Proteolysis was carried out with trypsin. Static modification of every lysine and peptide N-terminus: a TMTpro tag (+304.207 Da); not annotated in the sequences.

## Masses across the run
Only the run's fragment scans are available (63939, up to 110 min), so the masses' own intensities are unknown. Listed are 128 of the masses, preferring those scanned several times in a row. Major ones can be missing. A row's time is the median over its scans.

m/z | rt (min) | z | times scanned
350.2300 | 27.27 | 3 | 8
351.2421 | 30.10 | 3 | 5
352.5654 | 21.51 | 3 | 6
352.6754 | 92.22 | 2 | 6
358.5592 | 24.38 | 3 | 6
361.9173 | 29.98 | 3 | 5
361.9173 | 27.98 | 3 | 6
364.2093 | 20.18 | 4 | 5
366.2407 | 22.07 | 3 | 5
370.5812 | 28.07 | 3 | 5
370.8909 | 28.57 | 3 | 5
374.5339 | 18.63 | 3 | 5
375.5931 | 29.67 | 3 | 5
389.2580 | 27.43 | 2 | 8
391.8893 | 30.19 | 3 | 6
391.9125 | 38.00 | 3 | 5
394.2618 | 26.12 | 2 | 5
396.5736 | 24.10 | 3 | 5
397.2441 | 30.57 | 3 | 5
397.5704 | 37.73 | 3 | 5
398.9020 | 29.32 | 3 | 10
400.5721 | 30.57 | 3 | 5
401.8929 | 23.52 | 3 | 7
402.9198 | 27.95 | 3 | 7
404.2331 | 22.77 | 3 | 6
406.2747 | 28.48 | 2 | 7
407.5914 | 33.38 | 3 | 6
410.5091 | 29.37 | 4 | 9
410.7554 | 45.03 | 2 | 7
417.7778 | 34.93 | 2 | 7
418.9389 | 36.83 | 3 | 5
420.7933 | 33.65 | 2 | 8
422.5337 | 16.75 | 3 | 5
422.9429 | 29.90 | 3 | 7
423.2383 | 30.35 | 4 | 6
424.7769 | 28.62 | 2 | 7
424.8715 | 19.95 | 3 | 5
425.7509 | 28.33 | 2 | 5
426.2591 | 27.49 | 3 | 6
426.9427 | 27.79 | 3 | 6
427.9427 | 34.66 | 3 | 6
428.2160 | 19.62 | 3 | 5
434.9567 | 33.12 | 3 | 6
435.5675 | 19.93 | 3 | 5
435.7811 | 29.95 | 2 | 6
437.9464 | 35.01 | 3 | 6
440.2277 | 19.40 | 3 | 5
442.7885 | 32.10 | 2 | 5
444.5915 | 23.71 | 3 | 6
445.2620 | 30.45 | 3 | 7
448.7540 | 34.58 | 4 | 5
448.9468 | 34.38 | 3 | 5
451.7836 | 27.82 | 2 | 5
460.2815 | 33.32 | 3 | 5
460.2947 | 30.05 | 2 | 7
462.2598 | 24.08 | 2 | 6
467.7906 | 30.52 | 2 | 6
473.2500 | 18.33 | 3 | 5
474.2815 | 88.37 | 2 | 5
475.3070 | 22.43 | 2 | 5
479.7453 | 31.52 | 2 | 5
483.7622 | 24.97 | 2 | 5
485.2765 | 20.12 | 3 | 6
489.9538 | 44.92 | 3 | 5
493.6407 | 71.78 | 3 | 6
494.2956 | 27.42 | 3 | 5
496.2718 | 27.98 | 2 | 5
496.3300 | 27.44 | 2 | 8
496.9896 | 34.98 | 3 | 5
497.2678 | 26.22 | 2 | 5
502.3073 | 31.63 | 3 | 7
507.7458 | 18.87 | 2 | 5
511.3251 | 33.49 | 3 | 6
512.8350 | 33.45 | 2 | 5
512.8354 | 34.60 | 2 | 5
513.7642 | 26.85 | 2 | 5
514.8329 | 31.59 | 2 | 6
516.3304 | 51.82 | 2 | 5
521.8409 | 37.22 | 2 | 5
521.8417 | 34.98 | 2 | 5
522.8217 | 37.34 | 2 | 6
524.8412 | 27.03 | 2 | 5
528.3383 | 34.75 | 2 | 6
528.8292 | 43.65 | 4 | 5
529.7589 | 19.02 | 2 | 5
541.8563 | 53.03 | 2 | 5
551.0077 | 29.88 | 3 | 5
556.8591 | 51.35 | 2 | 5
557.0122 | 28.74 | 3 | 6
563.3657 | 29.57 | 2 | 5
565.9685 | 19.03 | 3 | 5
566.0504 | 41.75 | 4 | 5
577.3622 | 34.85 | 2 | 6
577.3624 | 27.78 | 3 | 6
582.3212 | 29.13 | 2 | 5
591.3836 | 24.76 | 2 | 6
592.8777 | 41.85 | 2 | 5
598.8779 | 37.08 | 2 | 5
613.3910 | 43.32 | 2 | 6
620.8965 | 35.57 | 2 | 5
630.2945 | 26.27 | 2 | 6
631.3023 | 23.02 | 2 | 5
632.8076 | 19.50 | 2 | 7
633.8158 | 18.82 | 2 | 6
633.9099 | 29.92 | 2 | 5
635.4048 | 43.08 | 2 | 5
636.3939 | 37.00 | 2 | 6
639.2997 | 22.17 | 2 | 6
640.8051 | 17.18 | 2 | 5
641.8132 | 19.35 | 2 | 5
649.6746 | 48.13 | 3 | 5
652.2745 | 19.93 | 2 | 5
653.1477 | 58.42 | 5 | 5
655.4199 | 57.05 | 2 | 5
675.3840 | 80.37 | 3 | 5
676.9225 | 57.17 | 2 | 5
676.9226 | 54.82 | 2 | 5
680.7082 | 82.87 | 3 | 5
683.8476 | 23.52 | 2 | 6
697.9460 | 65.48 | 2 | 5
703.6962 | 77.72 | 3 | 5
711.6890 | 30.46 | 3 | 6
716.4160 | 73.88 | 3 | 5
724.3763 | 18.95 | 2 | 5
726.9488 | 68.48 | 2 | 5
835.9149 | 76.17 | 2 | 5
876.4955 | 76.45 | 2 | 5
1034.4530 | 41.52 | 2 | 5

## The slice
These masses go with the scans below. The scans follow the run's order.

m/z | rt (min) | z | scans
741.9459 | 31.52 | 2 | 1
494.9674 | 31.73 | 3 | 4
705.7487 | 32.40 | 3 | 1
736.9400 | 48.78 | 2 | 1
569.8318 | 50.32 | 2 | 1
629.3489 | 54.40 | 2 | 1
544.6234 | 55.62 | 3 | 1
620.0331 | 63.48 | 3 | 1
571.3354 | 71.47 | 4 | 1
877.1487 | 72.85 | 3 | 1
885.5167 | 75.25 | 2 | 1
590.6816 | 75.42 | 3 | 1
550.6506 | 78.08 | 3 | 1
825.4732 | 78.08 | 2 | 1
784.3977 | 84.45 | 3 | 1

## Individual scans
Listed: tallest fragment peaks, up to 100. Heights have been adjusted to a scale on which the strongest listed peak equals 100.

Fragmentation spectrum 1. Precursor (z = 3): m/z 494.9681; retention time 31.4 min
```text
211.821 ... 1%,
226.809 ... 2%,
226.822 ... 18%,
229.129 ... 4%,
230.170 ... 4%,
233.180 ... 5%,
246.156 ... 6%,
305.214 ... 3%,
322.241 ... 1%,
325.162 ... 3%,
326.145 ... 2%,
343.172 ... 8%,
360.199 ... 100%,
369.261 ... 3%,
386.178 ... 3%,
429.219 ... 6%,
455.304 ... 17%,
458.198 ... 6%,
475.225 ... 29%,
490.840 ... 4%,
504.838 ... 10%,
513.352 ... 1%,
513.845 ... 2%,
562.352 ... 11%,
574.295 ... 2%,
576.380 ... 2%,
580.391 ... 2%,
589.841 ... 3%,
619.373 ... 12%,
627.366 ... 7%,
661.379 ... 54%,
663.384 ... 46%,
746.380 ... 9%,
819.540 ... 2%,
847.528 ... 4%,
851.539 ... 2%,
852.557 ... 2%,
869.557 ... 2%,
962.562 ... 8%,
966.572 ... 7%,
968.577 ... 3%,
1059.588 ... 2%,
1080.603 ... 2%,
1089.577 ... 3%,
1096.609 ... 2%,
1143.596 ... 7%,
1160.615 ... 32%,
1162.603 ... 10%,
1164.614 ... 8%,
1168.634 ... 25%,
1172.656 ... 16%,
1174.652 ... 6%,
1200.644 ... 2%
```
Plausible peptides:
1. KTAVN(deam)NAR (confidence 99%)
Ions assigned:
- y2-NH3, 229.129
- y2, 246.156
- cleaved tag, 305.214
- y3-NH3, 343.172
- y3, 360.199
- b1++, 369.261
- b3++, 455.304
- y4-NH3, 458.198
- y4, 475.225
- b4++, 504.838
- b5++, 562.352
- y5, 574.295
- b6++, 619.373
- y7, 746.380

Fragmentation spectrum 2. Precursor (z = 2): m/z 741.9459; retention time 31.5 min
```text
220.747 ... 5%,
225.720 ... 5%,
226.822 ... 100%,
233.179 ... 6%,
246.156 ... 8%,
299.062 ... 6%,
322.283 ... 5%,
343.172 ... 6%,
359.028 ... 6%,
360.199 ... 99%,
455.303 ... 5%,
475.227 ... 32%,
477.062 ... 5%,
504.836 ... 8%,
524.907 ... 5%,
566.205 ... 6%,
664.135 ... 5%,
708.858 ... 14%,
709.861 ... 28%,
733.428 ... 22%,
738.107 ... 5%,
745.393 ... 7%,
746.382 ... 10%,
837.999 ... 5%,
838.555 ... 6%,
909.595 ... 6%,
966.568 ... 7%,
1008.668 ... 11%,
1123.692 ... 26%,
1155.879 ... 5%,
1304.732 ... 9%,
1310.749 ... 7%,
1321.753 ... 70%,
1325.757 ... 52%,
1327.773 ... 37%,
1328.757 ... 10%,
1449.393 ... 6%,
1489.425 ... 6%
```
The same neutral mass as scan 1, in a different charge state and at about the same time. Shared peaks include that scan's b4++, y2, y3, y4 and y7.
Plausible peptides:
1. KTAVN(deam)NAR (confidence 99%)
Ions assigned:
- y2, 246.156
- y3-NH3, 343.172
- y3, 360.199
- y4, 475.227
- b4++, 504.836
- precursor-NH3++, 733.428
- y7, 746.382
- b2, 838.555
- b3, 909.595
- b4, 1008.668
- b5, 1123.692

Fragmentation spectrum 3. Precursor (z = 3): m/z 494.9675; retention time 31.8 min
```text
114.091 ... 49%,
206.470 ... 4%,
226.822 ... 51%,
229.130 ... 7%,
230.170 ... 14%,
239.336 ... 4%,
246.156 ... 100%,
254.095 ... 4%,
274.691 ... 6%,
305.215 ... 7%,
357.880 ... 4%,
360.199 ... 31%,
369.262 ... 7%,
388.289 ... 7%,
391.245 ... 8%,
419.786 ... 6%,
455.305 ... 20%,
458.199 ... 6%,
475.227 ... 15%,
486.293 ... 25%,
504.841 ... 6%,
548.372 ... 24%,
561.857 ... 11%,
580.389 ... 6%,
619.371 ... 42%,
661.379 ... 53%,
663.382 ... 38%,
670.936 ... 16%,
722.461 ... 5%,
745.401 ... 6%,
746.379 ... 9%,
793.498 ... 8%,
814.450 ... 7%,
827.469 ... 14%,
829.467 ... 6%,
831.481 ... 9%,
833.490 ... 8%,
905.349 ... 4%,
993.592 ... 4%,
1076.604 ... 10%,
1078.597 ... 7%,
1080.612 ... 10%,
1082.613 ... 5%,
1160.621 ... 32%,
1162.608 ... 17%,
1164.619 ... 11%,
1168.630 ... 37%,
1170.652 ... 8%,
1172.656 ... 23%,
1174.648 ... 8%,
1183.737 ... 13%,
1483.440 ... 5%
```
The same precursor as scan 1 and at about the same time. A modification may sit on another residue here, which would move the fragments between the two sites. Recurring here: that scan's b1++, b3++, b4++, b6++, y2, y4 and y7.
Plausible peptides:
1. KTAVNN(deam)AR (confidence 90%)
2. KTAVN(deam)NAR (confidence 5%)
Ions assigned, taking the likeliest candidate:
- y2-NH3, 229.130
- y2, 246.156
- cleaved tag, 305.215
- b1++, 369.262
- b2++, 419.786
- b3++, 455.305
- y4-NH3, 458.199
- y4, 475.227
- b4++, 504.841
- b5++, 561.857
- b6++, 619.371
- y7, 746.379

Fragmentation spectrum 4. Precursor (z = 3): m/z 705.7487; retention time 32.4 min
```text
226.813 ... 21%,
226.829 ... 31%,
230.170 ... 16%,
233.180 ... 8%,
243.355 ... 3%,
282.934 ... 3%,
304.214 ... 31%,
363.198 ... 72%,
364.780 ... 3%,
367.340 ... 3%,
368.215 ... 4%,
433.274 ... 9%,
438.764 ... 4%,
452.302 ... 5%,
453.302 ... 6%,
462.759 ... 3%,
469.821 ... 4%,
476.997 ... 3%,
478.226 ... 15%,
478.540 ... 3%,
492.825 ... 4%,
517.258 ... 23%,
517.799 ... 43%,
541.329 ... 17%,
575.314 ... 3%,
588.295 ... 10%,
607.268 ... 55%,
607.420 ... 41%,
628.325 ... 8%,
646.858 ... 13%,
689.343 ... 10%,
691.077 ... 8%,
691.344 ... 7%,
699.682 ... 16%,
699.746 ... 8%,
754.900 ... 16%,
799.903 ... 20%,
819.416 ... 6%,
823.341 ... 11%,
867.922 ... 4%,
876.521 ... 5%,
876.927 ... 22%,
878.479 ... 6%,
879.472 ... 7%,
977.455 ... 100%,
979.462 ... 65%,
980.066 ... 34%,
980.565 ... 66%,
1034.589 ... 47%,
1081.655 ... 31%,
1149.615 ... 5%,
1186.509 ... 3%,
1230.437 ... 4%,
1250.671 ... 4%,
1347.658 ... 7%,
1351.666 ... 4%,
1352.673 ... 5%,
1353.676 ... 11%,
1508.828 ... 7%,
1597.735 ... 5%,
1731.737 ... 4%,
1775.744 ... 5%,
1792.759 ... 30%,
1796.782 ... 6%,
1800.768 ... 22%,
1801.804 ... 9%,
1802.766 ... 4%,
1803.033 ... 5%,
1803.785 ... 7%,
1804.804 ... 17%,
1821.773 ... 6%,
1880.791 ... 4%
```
Plausible peptides:
1. QKTN(deam)GTPGDKR (confidence 99%)
Ions assigned:
- y2++, 304.214
- b1, 433.274
- y5++, 438.764
- y7++, 517.799
- b4++, 541.329
- y8++, 575.314
- y2, 607.420
- precursor-H2O+++, 699.746
- y5, 876.521
- y7, 1034.589
- b4, 1081.655
- y8, 1149.615
- y9, 1250.671
- b9, 1508.828

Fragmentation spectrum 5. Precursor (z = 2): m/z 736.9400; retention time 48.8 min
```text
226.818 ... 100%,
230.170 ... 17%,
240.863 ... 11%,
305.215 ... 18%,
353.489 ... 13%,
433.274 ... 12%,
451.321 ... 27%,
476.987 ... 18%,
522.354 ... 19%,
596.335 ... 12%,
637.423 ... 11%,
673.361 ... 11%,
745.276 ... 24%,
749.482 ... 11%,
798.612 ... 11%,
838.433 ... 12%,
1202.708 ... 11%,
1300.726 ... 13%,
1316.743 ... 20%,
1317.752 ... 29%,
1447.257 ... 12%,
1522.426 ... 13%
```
Plausible peptides:
1. QYQNLAK (confidence 99%)
Ions assigned:
- cleaved tag, 305.215
- b1, 433.274
- y1, 451.321
- y2, 522.354
- b2, 596.335
- y4, 749.482
- b4, 838.433

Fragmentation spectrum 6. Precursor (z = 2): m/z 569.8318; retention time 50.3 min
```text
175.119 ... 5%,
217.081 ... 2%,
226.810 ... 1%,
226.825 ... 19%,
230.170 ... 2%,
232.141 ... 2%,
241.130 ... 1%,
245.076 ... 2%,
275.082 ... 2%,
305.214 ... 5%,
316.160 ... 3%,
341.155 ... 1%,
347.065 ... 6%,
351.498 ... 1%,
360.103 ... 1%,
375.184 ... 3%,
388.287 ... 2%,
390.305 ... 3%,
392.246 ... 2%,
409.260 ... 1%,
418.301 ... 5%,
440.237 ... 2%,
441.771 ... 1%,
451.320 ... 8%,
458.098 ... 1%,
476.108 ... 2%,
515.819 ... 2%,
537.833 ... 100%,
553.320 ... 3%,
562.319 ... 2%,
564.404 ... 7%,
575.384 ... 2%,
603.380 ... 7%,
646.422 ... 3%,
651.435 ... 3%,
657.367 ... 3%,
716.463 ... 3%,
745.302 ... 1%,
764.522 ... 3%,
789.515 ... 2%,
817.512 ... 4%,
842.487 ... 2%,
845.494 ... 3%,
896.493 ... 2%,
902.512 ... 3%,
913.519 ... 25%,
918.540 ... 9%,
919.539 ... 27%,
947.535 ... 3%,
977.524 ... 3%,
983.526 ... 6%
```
Plausible peptides:
1. IGQLTM(ox)R (confidence 90%)
Ions assigned:
- y1, 175.119
- cleaved tag, 305.214
- a1, 390.305
- b1, 418.301
- precursor-CH4SO++, 537.833
- a3, 575.384
- b3, 603.380
- y6-CH4SO, 657.367
- b4, 716.463
- a5, 789.515
- b5, 817.512

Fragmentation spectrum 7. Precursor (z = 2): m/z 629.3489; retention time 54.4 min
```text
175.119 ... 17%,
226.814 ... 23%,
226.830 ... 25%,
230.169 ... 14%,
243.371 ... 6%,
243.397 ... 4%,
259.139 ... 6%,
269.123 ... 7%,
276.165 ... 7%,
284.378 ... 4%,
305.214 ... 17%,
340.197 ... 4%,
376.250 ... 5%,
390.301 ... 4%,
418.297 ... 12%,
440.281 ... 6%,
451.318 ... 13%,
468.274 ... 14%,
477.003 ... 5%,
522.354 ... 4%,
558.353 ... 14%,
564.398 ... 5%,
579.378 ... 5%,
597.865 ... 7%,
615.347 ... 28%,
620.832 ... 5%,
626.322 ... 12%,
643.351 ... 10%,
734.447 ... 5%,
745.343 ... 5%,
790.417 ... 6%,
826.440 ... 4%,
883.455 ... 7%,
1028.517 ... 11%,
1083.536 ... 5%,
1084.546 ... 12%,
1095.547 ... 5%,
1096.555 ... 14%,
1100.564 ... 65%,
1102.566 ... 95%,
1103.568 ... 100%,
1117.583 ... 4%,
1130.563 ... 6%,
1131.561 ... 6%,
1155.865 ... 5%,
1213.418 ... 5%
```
Plausible peptides:
1. YFPNGVTR (confidence 99%)
Ions assigned:
- y1, 175.119
- y2-NH3, 259.139
- y2, 276.165
- cleaved tag, 305.214
- a1, 440.281
- b1, 468.274
- b2, 615.347
- precursor-NH3++, 620.832
- y6-NH3, 626.322
- y6, 643.351
- y7, 790.417
- b4, 826.440
- b5, 883.455

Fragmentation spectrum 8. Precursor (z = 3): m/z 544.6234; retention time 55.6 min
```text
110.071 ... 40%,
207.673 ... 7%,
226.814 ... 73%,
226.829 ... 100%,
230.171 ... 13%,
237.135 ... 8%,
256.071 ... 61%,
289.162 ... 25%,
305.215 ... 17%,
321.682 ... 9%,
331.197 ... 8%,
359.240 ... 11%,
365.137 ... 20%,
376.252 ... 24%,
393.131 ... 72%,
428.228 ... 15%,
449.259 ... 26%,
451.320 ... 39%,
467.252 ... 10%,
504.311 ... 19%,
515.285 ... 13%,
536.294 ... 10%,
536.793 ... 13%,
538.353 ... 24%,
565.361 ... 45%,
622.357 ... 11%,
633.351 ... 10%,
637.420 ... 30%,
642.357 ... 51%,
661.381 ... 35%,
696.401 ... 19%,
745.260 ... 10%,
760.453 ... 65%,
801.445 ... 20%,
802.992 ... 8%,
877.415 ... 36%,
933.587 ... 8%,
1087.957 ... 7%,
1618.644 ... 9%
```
Plausible peptides:
1. AQEEDLPADALR (confidence 99%)
Ions assigned:
- cleaved tag, 305.215
- y6++, 321.682
- y3, 359.240
- b1, 376.252
- b2, 504.311
- b3, 633.351
- y6, 642.357
- b5, 877.415

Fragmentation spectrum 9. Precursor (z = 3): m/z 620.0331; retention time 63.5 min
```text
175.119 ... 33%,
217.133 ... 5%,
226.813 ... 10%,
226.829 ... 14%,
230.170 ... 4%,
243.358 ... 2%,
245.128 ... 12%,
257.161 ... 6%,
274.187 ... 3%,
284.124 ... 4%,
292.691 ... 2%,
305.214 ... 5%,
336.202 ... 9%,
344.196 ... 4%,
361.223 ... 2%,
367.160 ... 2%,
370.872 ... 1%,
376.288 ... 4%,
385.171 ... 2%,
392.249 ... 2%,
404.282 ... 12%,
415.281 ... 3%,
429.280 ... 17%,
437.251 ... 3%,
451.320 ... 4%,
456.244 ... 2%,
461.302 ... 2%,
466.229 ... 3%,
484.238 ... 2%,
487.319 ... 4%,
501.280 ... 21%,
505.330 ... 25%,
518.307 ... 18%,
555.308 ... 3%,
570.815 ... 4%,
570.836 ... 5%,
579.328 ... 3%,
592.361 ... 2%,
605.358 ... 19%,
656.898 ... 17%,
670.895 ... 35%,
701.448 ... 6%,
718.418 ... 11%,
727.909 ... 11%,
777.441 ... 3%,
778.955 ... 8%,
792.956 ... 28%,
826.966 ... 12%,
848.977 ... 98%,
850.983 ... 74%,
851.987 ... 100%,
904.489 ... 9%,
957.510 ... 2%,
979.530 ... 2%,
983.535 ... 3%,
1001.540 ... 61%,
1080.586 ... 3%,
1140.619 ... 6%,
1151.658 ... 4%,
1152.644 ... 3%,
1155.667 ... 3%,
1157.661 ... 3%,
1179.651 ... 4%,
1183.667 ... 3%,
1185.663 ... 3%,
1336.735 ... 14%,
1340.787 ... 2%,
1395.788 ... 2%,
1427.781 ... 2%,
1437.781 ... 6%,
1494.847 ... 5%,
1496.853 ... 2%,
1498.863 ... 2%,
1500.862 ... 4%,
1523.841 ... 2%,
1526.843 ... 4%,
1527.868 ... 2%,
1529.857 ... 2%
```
Plausible peptides:
1. VTPVRPGETVPFVR (confidence 99%)
Ions assigned:
- y1, 175.119
- internal-PF-CO, 217.133
- internal-PF, 245.128
- y2-NH3, 257.161
- y2, 274.187
- internal-PGE, 284.124
- cleaved tag, 305.214
- internal-VPF, 344.196
- a1, 376.288
- internal-PGET, 385.171
- b1, 404.282
- b5++, 429.280
- internal-PGETV, 484.238
- b2-H2O, 487.319
- b2, 505.330
- y4, 518.307
- y10-NH3++, 570.815
- b8++, 570.836
- y10++, 579.328
- b10++, 670.895
- b4, 701.448
- y6, 718.418
- y13++, 727.909
- b12++, 792.956
- y8, 904.489
- y9-H2O, 983.535
- y9, 1001.540
- y10-NH3, 1140.619
- y12-NH3, 1336.735
- b10, 1340.787
- y13-NH3, 1437.781

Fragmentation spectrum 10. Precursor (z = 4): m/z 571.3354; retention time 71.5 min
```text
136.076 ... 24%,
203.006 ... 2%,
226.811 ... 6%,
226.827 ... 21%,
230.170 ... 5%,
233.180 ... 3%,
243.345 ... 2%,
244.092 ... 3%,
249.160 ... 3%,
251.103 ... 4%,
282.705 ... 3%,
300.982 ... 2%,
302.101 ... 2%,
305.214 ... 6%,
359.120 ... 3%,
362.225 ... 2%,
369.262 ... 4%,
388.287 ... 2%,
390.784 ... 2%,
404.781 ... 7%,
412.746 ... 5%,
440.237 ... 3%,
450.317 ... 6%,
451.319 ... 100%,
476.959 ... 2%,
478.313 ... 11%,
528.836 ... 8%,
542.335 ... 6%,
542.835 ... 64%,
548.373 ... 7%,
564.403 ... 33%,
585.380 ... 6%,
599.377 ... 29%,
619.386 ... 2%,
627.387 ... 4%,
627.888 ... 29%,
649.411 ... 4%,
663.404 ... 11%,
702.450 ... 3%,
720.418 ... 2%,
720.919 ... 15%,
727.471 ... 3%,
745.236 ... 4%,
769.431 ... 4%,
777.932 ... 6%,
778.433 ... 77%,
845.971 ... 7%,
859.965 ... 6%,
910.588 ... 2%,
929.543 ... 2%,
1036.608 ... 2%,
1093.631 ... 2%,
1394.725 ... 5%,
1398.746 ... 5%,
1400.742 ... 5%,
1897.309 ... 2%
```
Plausible peptides:
1. KAFEIGADDYIK (confidence 99%)
Ions assigned:
- imm(Y), 136.076
- internal-GAD, 244.092
- y2++, 282.705
- cleaved tag, 305.214
- internal-GADD, 359.120
- b1++, 369.262
- b2++, 404.781
- y4-H2O++, 412.746
- y1, 451.319
- b3++, 478.313
- b4++, 542.835
- y2, 564.403
- b5++, 599.377
- b6++, 627.888
- b7++, 663.404
- b8++, 720.919
- y3, 727.471
- b9-H2O++, 769.431
- b9++, 778.433
- b10++, 859.965

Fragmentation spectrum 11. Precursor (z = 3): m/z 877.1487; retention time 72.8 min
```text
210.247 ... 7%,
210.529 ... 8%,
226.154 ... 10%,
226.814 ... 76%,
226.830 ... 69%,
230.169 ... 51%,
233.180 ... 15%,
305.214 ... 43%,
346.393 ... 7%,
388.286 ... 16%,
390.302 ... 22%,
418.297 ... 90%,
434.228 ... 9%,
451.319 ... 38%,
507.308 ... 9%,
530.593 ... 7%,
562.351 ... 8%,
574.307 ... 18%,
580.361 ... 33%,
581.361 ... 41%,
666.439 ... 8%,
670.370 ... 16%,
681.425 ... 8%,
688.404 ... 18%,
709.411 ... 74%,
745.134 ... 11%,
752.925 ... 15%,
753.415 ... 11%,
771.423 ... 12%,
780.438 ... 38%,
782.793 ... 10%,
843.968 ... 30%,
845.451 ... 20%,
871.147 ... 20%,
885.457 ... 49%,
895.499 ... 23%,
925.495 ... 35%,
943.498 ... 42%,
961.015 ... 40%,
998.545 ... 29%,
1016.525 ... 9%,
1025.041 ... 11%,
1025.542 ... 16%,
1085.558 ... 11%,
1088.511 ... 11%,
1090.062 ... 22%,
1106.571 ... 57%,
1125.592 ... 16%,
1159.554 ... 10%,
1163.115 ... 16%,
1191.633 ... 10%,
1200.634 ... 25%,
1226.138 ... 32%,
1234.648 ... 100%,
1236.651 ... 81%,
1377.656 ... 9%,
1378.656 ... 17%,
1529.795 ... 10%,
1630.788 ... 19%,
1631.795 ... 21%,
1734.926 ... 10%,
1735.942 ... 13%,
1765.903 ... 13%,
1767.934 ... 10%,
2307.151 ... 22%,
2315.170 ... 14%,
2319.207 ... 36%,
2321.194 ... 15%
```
Plausible peptides:
1. LYQWTEEKYAEEK (confidence 99%)
Ions assigned:
- cleaved tag, 305.214
- a1, 390.302
- b1, 418.297
- y1, 451.319
- y2-H2O, 562.351
- y2, 580.361
- b2, 581.361
- a3, 681.425
- y6++, 688.404
- b3, 709.411
- y7++, 752.925
- y4, 780.438
- b8++, 843.968
- precursor-H2O+++, 871.147
- b4, 895.499
- b9++, 925.495
- y5, 943.498
- b10++, 961.015
- b11-H2O++, 1016.525
- y11++, 1025.041
- b11++, 1025.542
- b12++, 1090.062
- y12++, 1106.571
- b6, 1125.592
- y9, 1734.926
- y9 13C, 1735.942

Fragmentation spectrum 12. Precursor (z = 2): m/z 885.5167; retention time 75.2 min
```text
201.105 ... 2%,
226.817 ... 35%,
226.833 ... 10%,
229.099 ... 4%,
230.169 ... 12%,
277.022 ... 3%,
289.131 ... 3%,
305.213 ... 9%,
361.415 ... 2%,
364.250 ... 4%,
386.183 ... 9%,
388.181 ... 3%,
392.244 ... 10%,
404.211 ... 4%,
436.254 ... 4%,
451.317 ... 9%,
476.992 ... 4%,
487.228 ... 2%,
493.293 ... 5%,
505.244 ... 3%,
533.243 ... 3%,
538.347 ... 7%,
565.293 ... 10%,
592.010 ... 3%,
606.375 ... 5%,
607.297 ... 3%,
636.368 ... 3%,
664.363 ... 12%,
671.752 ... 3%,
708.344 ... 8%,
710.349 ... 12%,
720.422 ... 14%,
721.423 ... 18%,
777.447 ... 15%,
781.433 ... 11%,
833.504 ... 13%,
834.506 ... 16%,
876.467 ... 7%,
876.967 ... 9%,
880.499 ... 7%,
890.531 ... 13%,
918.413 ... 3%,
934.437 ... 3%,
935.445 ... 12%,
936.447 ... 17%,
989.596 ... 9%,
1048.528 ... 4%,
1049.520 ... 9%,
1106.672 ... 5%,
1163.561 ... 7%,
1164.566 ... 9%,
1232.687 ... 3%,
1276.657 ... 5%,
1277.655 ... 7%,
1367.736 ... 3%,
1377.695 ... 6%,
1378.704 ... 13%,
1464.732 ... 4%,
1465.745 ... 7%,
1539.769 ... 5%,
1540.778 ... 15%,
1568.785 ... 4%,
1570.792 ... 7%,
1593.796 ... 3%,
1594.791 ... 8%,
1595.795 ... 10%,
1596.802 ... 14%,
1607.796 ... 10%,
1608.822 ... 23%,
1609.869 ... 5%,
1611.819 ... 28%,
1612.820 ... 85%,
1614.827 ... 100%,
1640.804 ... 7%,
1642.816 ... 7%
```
Plausible peptides:
1. MEVLIVNESK (confidence 90%)
Ions assigned:
- cleaved tag, 305.213
- b1, 436.254
- y1, 451.317
- y2, 538.347
- b2, 565.293
- a3, 636.368
- b3, 664.363
- b4, 777.447
- y4, 781.433
- y5, 880.499
- b5, 890.531
- b6, 989.596
- y7, 1106.672
- b8, 1232.687
Probably mixed in: STLNLPETGFPMR/2 at m/z 883.97, with b2 493.293, b3 606.375, y5 607.297, y6 708.344, b4 720.422, b5 833.504, y8 934.437

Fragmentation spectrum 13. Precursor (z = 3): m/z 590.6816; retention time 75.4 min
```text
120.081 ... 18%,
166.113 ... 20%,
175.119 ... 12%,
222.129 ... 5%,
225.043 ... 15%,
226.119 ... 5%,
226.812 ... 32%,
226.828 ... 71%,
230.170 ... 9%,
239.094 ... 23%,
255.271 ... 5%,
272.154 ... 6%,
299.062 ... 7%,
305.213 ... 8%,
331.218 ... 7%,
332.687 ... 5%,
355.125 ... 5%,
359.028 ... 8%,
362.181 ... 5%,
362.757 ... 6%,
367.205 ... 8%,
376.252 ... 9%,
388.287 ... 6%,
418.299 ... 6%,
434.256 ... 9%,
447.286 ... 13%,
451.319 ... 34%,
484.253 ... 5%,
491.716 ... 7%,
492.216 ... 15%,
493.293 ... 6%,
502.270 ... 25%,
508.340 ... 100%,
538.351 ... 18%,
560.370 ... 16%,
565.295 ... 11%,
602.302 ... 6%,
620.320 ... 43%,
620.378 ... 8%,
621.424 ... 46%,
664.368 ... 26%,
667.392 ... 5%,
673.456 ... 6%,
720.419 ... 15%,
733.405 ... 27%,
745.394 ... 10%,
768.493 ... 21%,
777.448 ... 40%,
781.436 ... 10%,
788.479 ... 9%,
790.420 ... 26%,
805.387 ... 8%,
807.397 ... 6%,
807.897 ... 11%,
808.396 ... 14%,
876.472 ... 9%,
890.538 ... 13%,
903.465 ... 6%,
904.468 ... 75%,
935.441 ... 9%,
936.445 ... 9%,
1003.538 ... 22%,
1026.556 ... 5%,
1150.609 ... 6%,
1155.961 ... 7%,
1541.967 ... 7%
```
The same neutral mass as scan 12, in a different charge state and at about the same time. The peaks in common include scan 12's b2, b3, b4, b5, y1, y2 and y4.
Plausible peptides:
1. MEVLIVNESK (confidence 90%)
Ions assigned:
- cleaved tag, 305.213
- y1, 451.319
- y2, 538.351
- b2, 565.295
- b3, 664.368
- y3, 667.392
- b4, 777.448
- y4, 781.436
- b5, 890.538

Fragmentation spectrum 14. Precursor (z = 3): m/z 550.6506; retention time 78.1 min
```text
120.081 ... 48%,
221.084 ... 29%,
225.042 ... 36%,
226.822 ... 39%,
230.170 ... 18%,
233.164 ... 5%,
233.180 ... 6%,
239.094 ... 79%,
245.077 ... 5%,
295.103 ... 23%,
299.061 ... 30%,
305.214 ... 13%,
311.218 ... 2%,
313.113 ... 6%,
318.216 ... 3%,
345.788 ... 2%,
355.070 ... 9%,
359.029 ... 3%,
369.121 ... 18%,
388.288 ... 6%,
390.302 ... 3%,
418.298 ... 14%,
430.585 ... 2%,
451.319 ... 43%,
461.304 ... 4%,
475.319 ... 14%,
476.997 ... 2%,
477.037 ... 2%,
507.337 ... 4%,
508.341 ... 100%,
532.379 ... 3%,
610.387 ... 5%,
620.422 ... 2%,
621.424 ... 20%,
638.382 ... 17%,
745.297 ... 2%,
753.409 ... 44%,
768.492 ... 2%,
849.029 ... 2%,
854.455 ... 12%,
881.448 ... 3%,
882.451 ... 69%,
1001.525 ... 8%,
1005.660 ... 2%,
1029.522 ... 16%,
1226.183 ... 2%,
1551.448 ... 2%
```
Plausible peptides:
1. LGYDEFLGK (confidence 99%)
Ions assigned:
- imm(F), 120.081
- internal-DE, 245.077
- cleaved tag, 305.214
- y3++, 311.218
- a1, 390.302
- b1, 418.298
- y1, 451.319
- b2, 475.319
- y2, 508.341
- a3, 610.387
- y3, 621.424
- b3, 638.382
- b4, 753.409
- y4, 768.492
- a5, 854.455
- b5, 882.451
- a6, 1001.525
- b6, 1029.522

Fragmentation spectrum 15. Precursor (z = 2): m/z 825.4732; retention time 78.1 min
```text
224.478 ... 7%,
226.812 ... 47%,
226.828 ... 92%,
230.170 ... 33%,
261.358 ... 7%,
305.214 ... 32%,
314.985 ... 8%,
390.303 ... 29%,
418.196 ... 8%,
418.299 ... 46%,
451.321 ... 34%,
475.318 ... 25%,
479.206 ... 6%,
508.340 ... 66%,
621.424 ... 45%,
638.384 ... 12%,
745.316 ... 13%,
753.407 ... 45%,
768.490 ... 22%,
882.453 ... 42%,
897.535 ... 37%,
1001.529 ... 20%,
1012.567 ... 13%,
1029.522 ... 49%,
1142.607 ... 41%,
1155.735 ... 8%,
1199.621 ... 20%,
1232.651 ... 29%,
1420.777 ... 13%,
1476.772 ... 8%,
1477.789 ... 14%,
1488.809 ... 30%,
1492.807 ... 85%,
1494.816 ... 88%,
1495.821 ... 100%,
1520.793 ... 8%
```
Same neutral mass as scan 14, in a different charge state and at about the same time. The peaks in common include scan 14's b3, b4, b5, b6, y1, y2, y3 and y4.
Plausible peptides:
1. LGYDEFLGK (confidence 99%)
Ions assigned:
- cleaved tag, 305.214
- a1, 390.303
- b1, 418.299
- y1, 451.321
- b2, 475.318
- y2, 508.340
- y3, 621.424
- b3, 638.384
- b4, 753.407
- y4, 768.490
- b5, 882.453
- y5, 897.535
- a6, 1001.529
- y6, 1012.567
- b6, 1029.522
- b7, 1142.607
- b8, 1199.621
- y8, 1232.651

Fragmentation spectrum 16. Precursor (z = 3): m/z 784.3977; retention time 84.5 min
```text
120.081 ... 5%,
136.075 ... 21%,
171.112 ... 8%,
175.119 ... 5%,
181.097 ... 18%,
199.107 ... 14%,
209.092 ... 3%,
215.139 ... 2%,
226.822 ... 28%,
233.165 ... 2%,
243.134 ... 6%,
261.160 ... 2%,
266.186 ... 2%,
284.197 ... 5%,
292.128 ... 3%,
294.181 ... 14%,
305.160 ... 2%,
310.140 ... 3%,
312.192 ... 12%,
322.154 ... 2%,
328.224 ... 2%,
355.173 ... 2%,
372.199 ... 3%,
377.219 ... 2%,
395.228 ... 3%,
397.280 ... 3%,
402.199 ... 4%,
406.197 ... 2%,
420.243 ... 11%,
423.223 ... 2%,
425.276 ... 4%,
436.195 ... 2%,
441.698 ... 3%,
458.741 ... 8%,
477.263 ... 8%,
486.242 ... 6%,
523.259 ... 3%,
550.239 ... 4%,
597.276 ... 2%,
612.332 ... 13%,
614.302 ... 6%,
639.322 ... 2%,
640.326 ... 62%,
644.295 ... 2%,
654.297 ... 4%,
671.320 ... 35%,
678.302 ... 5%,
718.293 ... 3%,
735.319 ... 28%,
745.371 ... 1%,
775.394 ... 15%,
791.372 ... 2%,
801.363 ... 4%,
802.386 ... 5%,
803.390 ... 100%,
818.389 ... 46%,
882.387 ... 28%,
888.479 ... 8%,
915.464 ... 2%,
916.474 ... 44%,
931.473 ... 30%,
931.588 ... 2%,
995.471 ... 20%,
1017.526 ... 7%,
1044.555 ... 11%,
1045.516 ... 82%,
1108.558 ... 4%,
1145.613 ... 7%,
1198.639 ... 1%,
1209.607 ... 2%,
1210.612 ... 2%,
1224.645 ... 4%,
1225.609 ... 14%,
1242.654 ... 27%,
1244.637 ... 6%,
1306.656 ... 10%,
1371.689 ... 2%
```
Plausible peptides:
1. DGYYLEPTILFGQNNM(ox)R (confidence 90%)
Ions assigned:
- imm(F), 120.081
- imm(Y), 136.075
- internal-PT-CO, 171.112
- y1, 175.119
- internal-PT-H2O, 181.097
- internal-PT, 199.107
- internal-TI, 215.139
- internal-LF-CO, 233.165
- internal-LE, 243.134
- internal-LF, 261.160
- internal-PTI-H2O, 294.181
- internal-PTI, 312.192
- y2, 322.154
- internal-TIL, 328.224
- y3-CH4SO, 372.199
- internal-YLE, 406.197
- b1, 420.243
- internal-PTIL, 425.276
- y3, 436.195
- y7++, 441.698
- b2, 477.263
- y4-CH4SO, 486.242
- y4, 550.239
- a3, 612.332
- y5-CH4SO, 614.302
- b3, 640.326
- y6-CH4SO, 671.320
- y5, 678.302
- y6-NH3, 718.293
- y6, 735.319
- a4, 775.394
- b4, 803.390
- y7-CH4SO, 818.389
- y7, 882.387
- a5, 888.479
- b5, 916.474
- y8-CH4SO, 931.473
- y8, 995.471
- a6, 1017.526
- y9-CH4SO, 1044.555
- b6, 1045.516
- y9, 1108.558
- y10-CH4SO, 1145.613
- y10, 1209.607
- y10 13C, 1210.612
- b8-H2O, 1225.609
- y11-CH4SO, 1242.654
- y11, 1306.656

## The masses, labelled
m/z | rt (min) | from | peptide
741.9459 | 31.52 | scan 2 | KTAVN(deam)NAR
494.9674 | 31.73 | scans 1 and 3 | KTAVN(deam)NAR
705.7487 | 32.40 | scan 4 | QKTN(deam)GTPGDKR
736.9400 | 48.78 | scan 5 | QYQNLAK
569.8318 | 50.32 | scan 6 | IGQLTM(ox)R
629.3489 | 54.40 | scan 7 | YFPNGVTR
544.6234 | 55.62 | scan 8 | AQEEDLPADALR
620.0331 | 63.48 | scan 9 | VTPVRPGETVPFVR
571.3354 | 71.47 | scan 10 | KAFEIGADDYIK
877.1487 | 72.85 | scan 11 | LYQWTEEKYAEEK
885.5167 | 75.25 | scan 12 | MEVLIVNESK
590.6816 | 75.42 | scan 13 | MEVLIVNESK
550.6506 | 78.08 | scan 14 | LGYDEFLGK
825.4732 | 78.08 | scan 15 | LGYDEFLGK
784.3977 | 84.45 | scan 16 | DGYYLEPTILFGQNNM(ox)R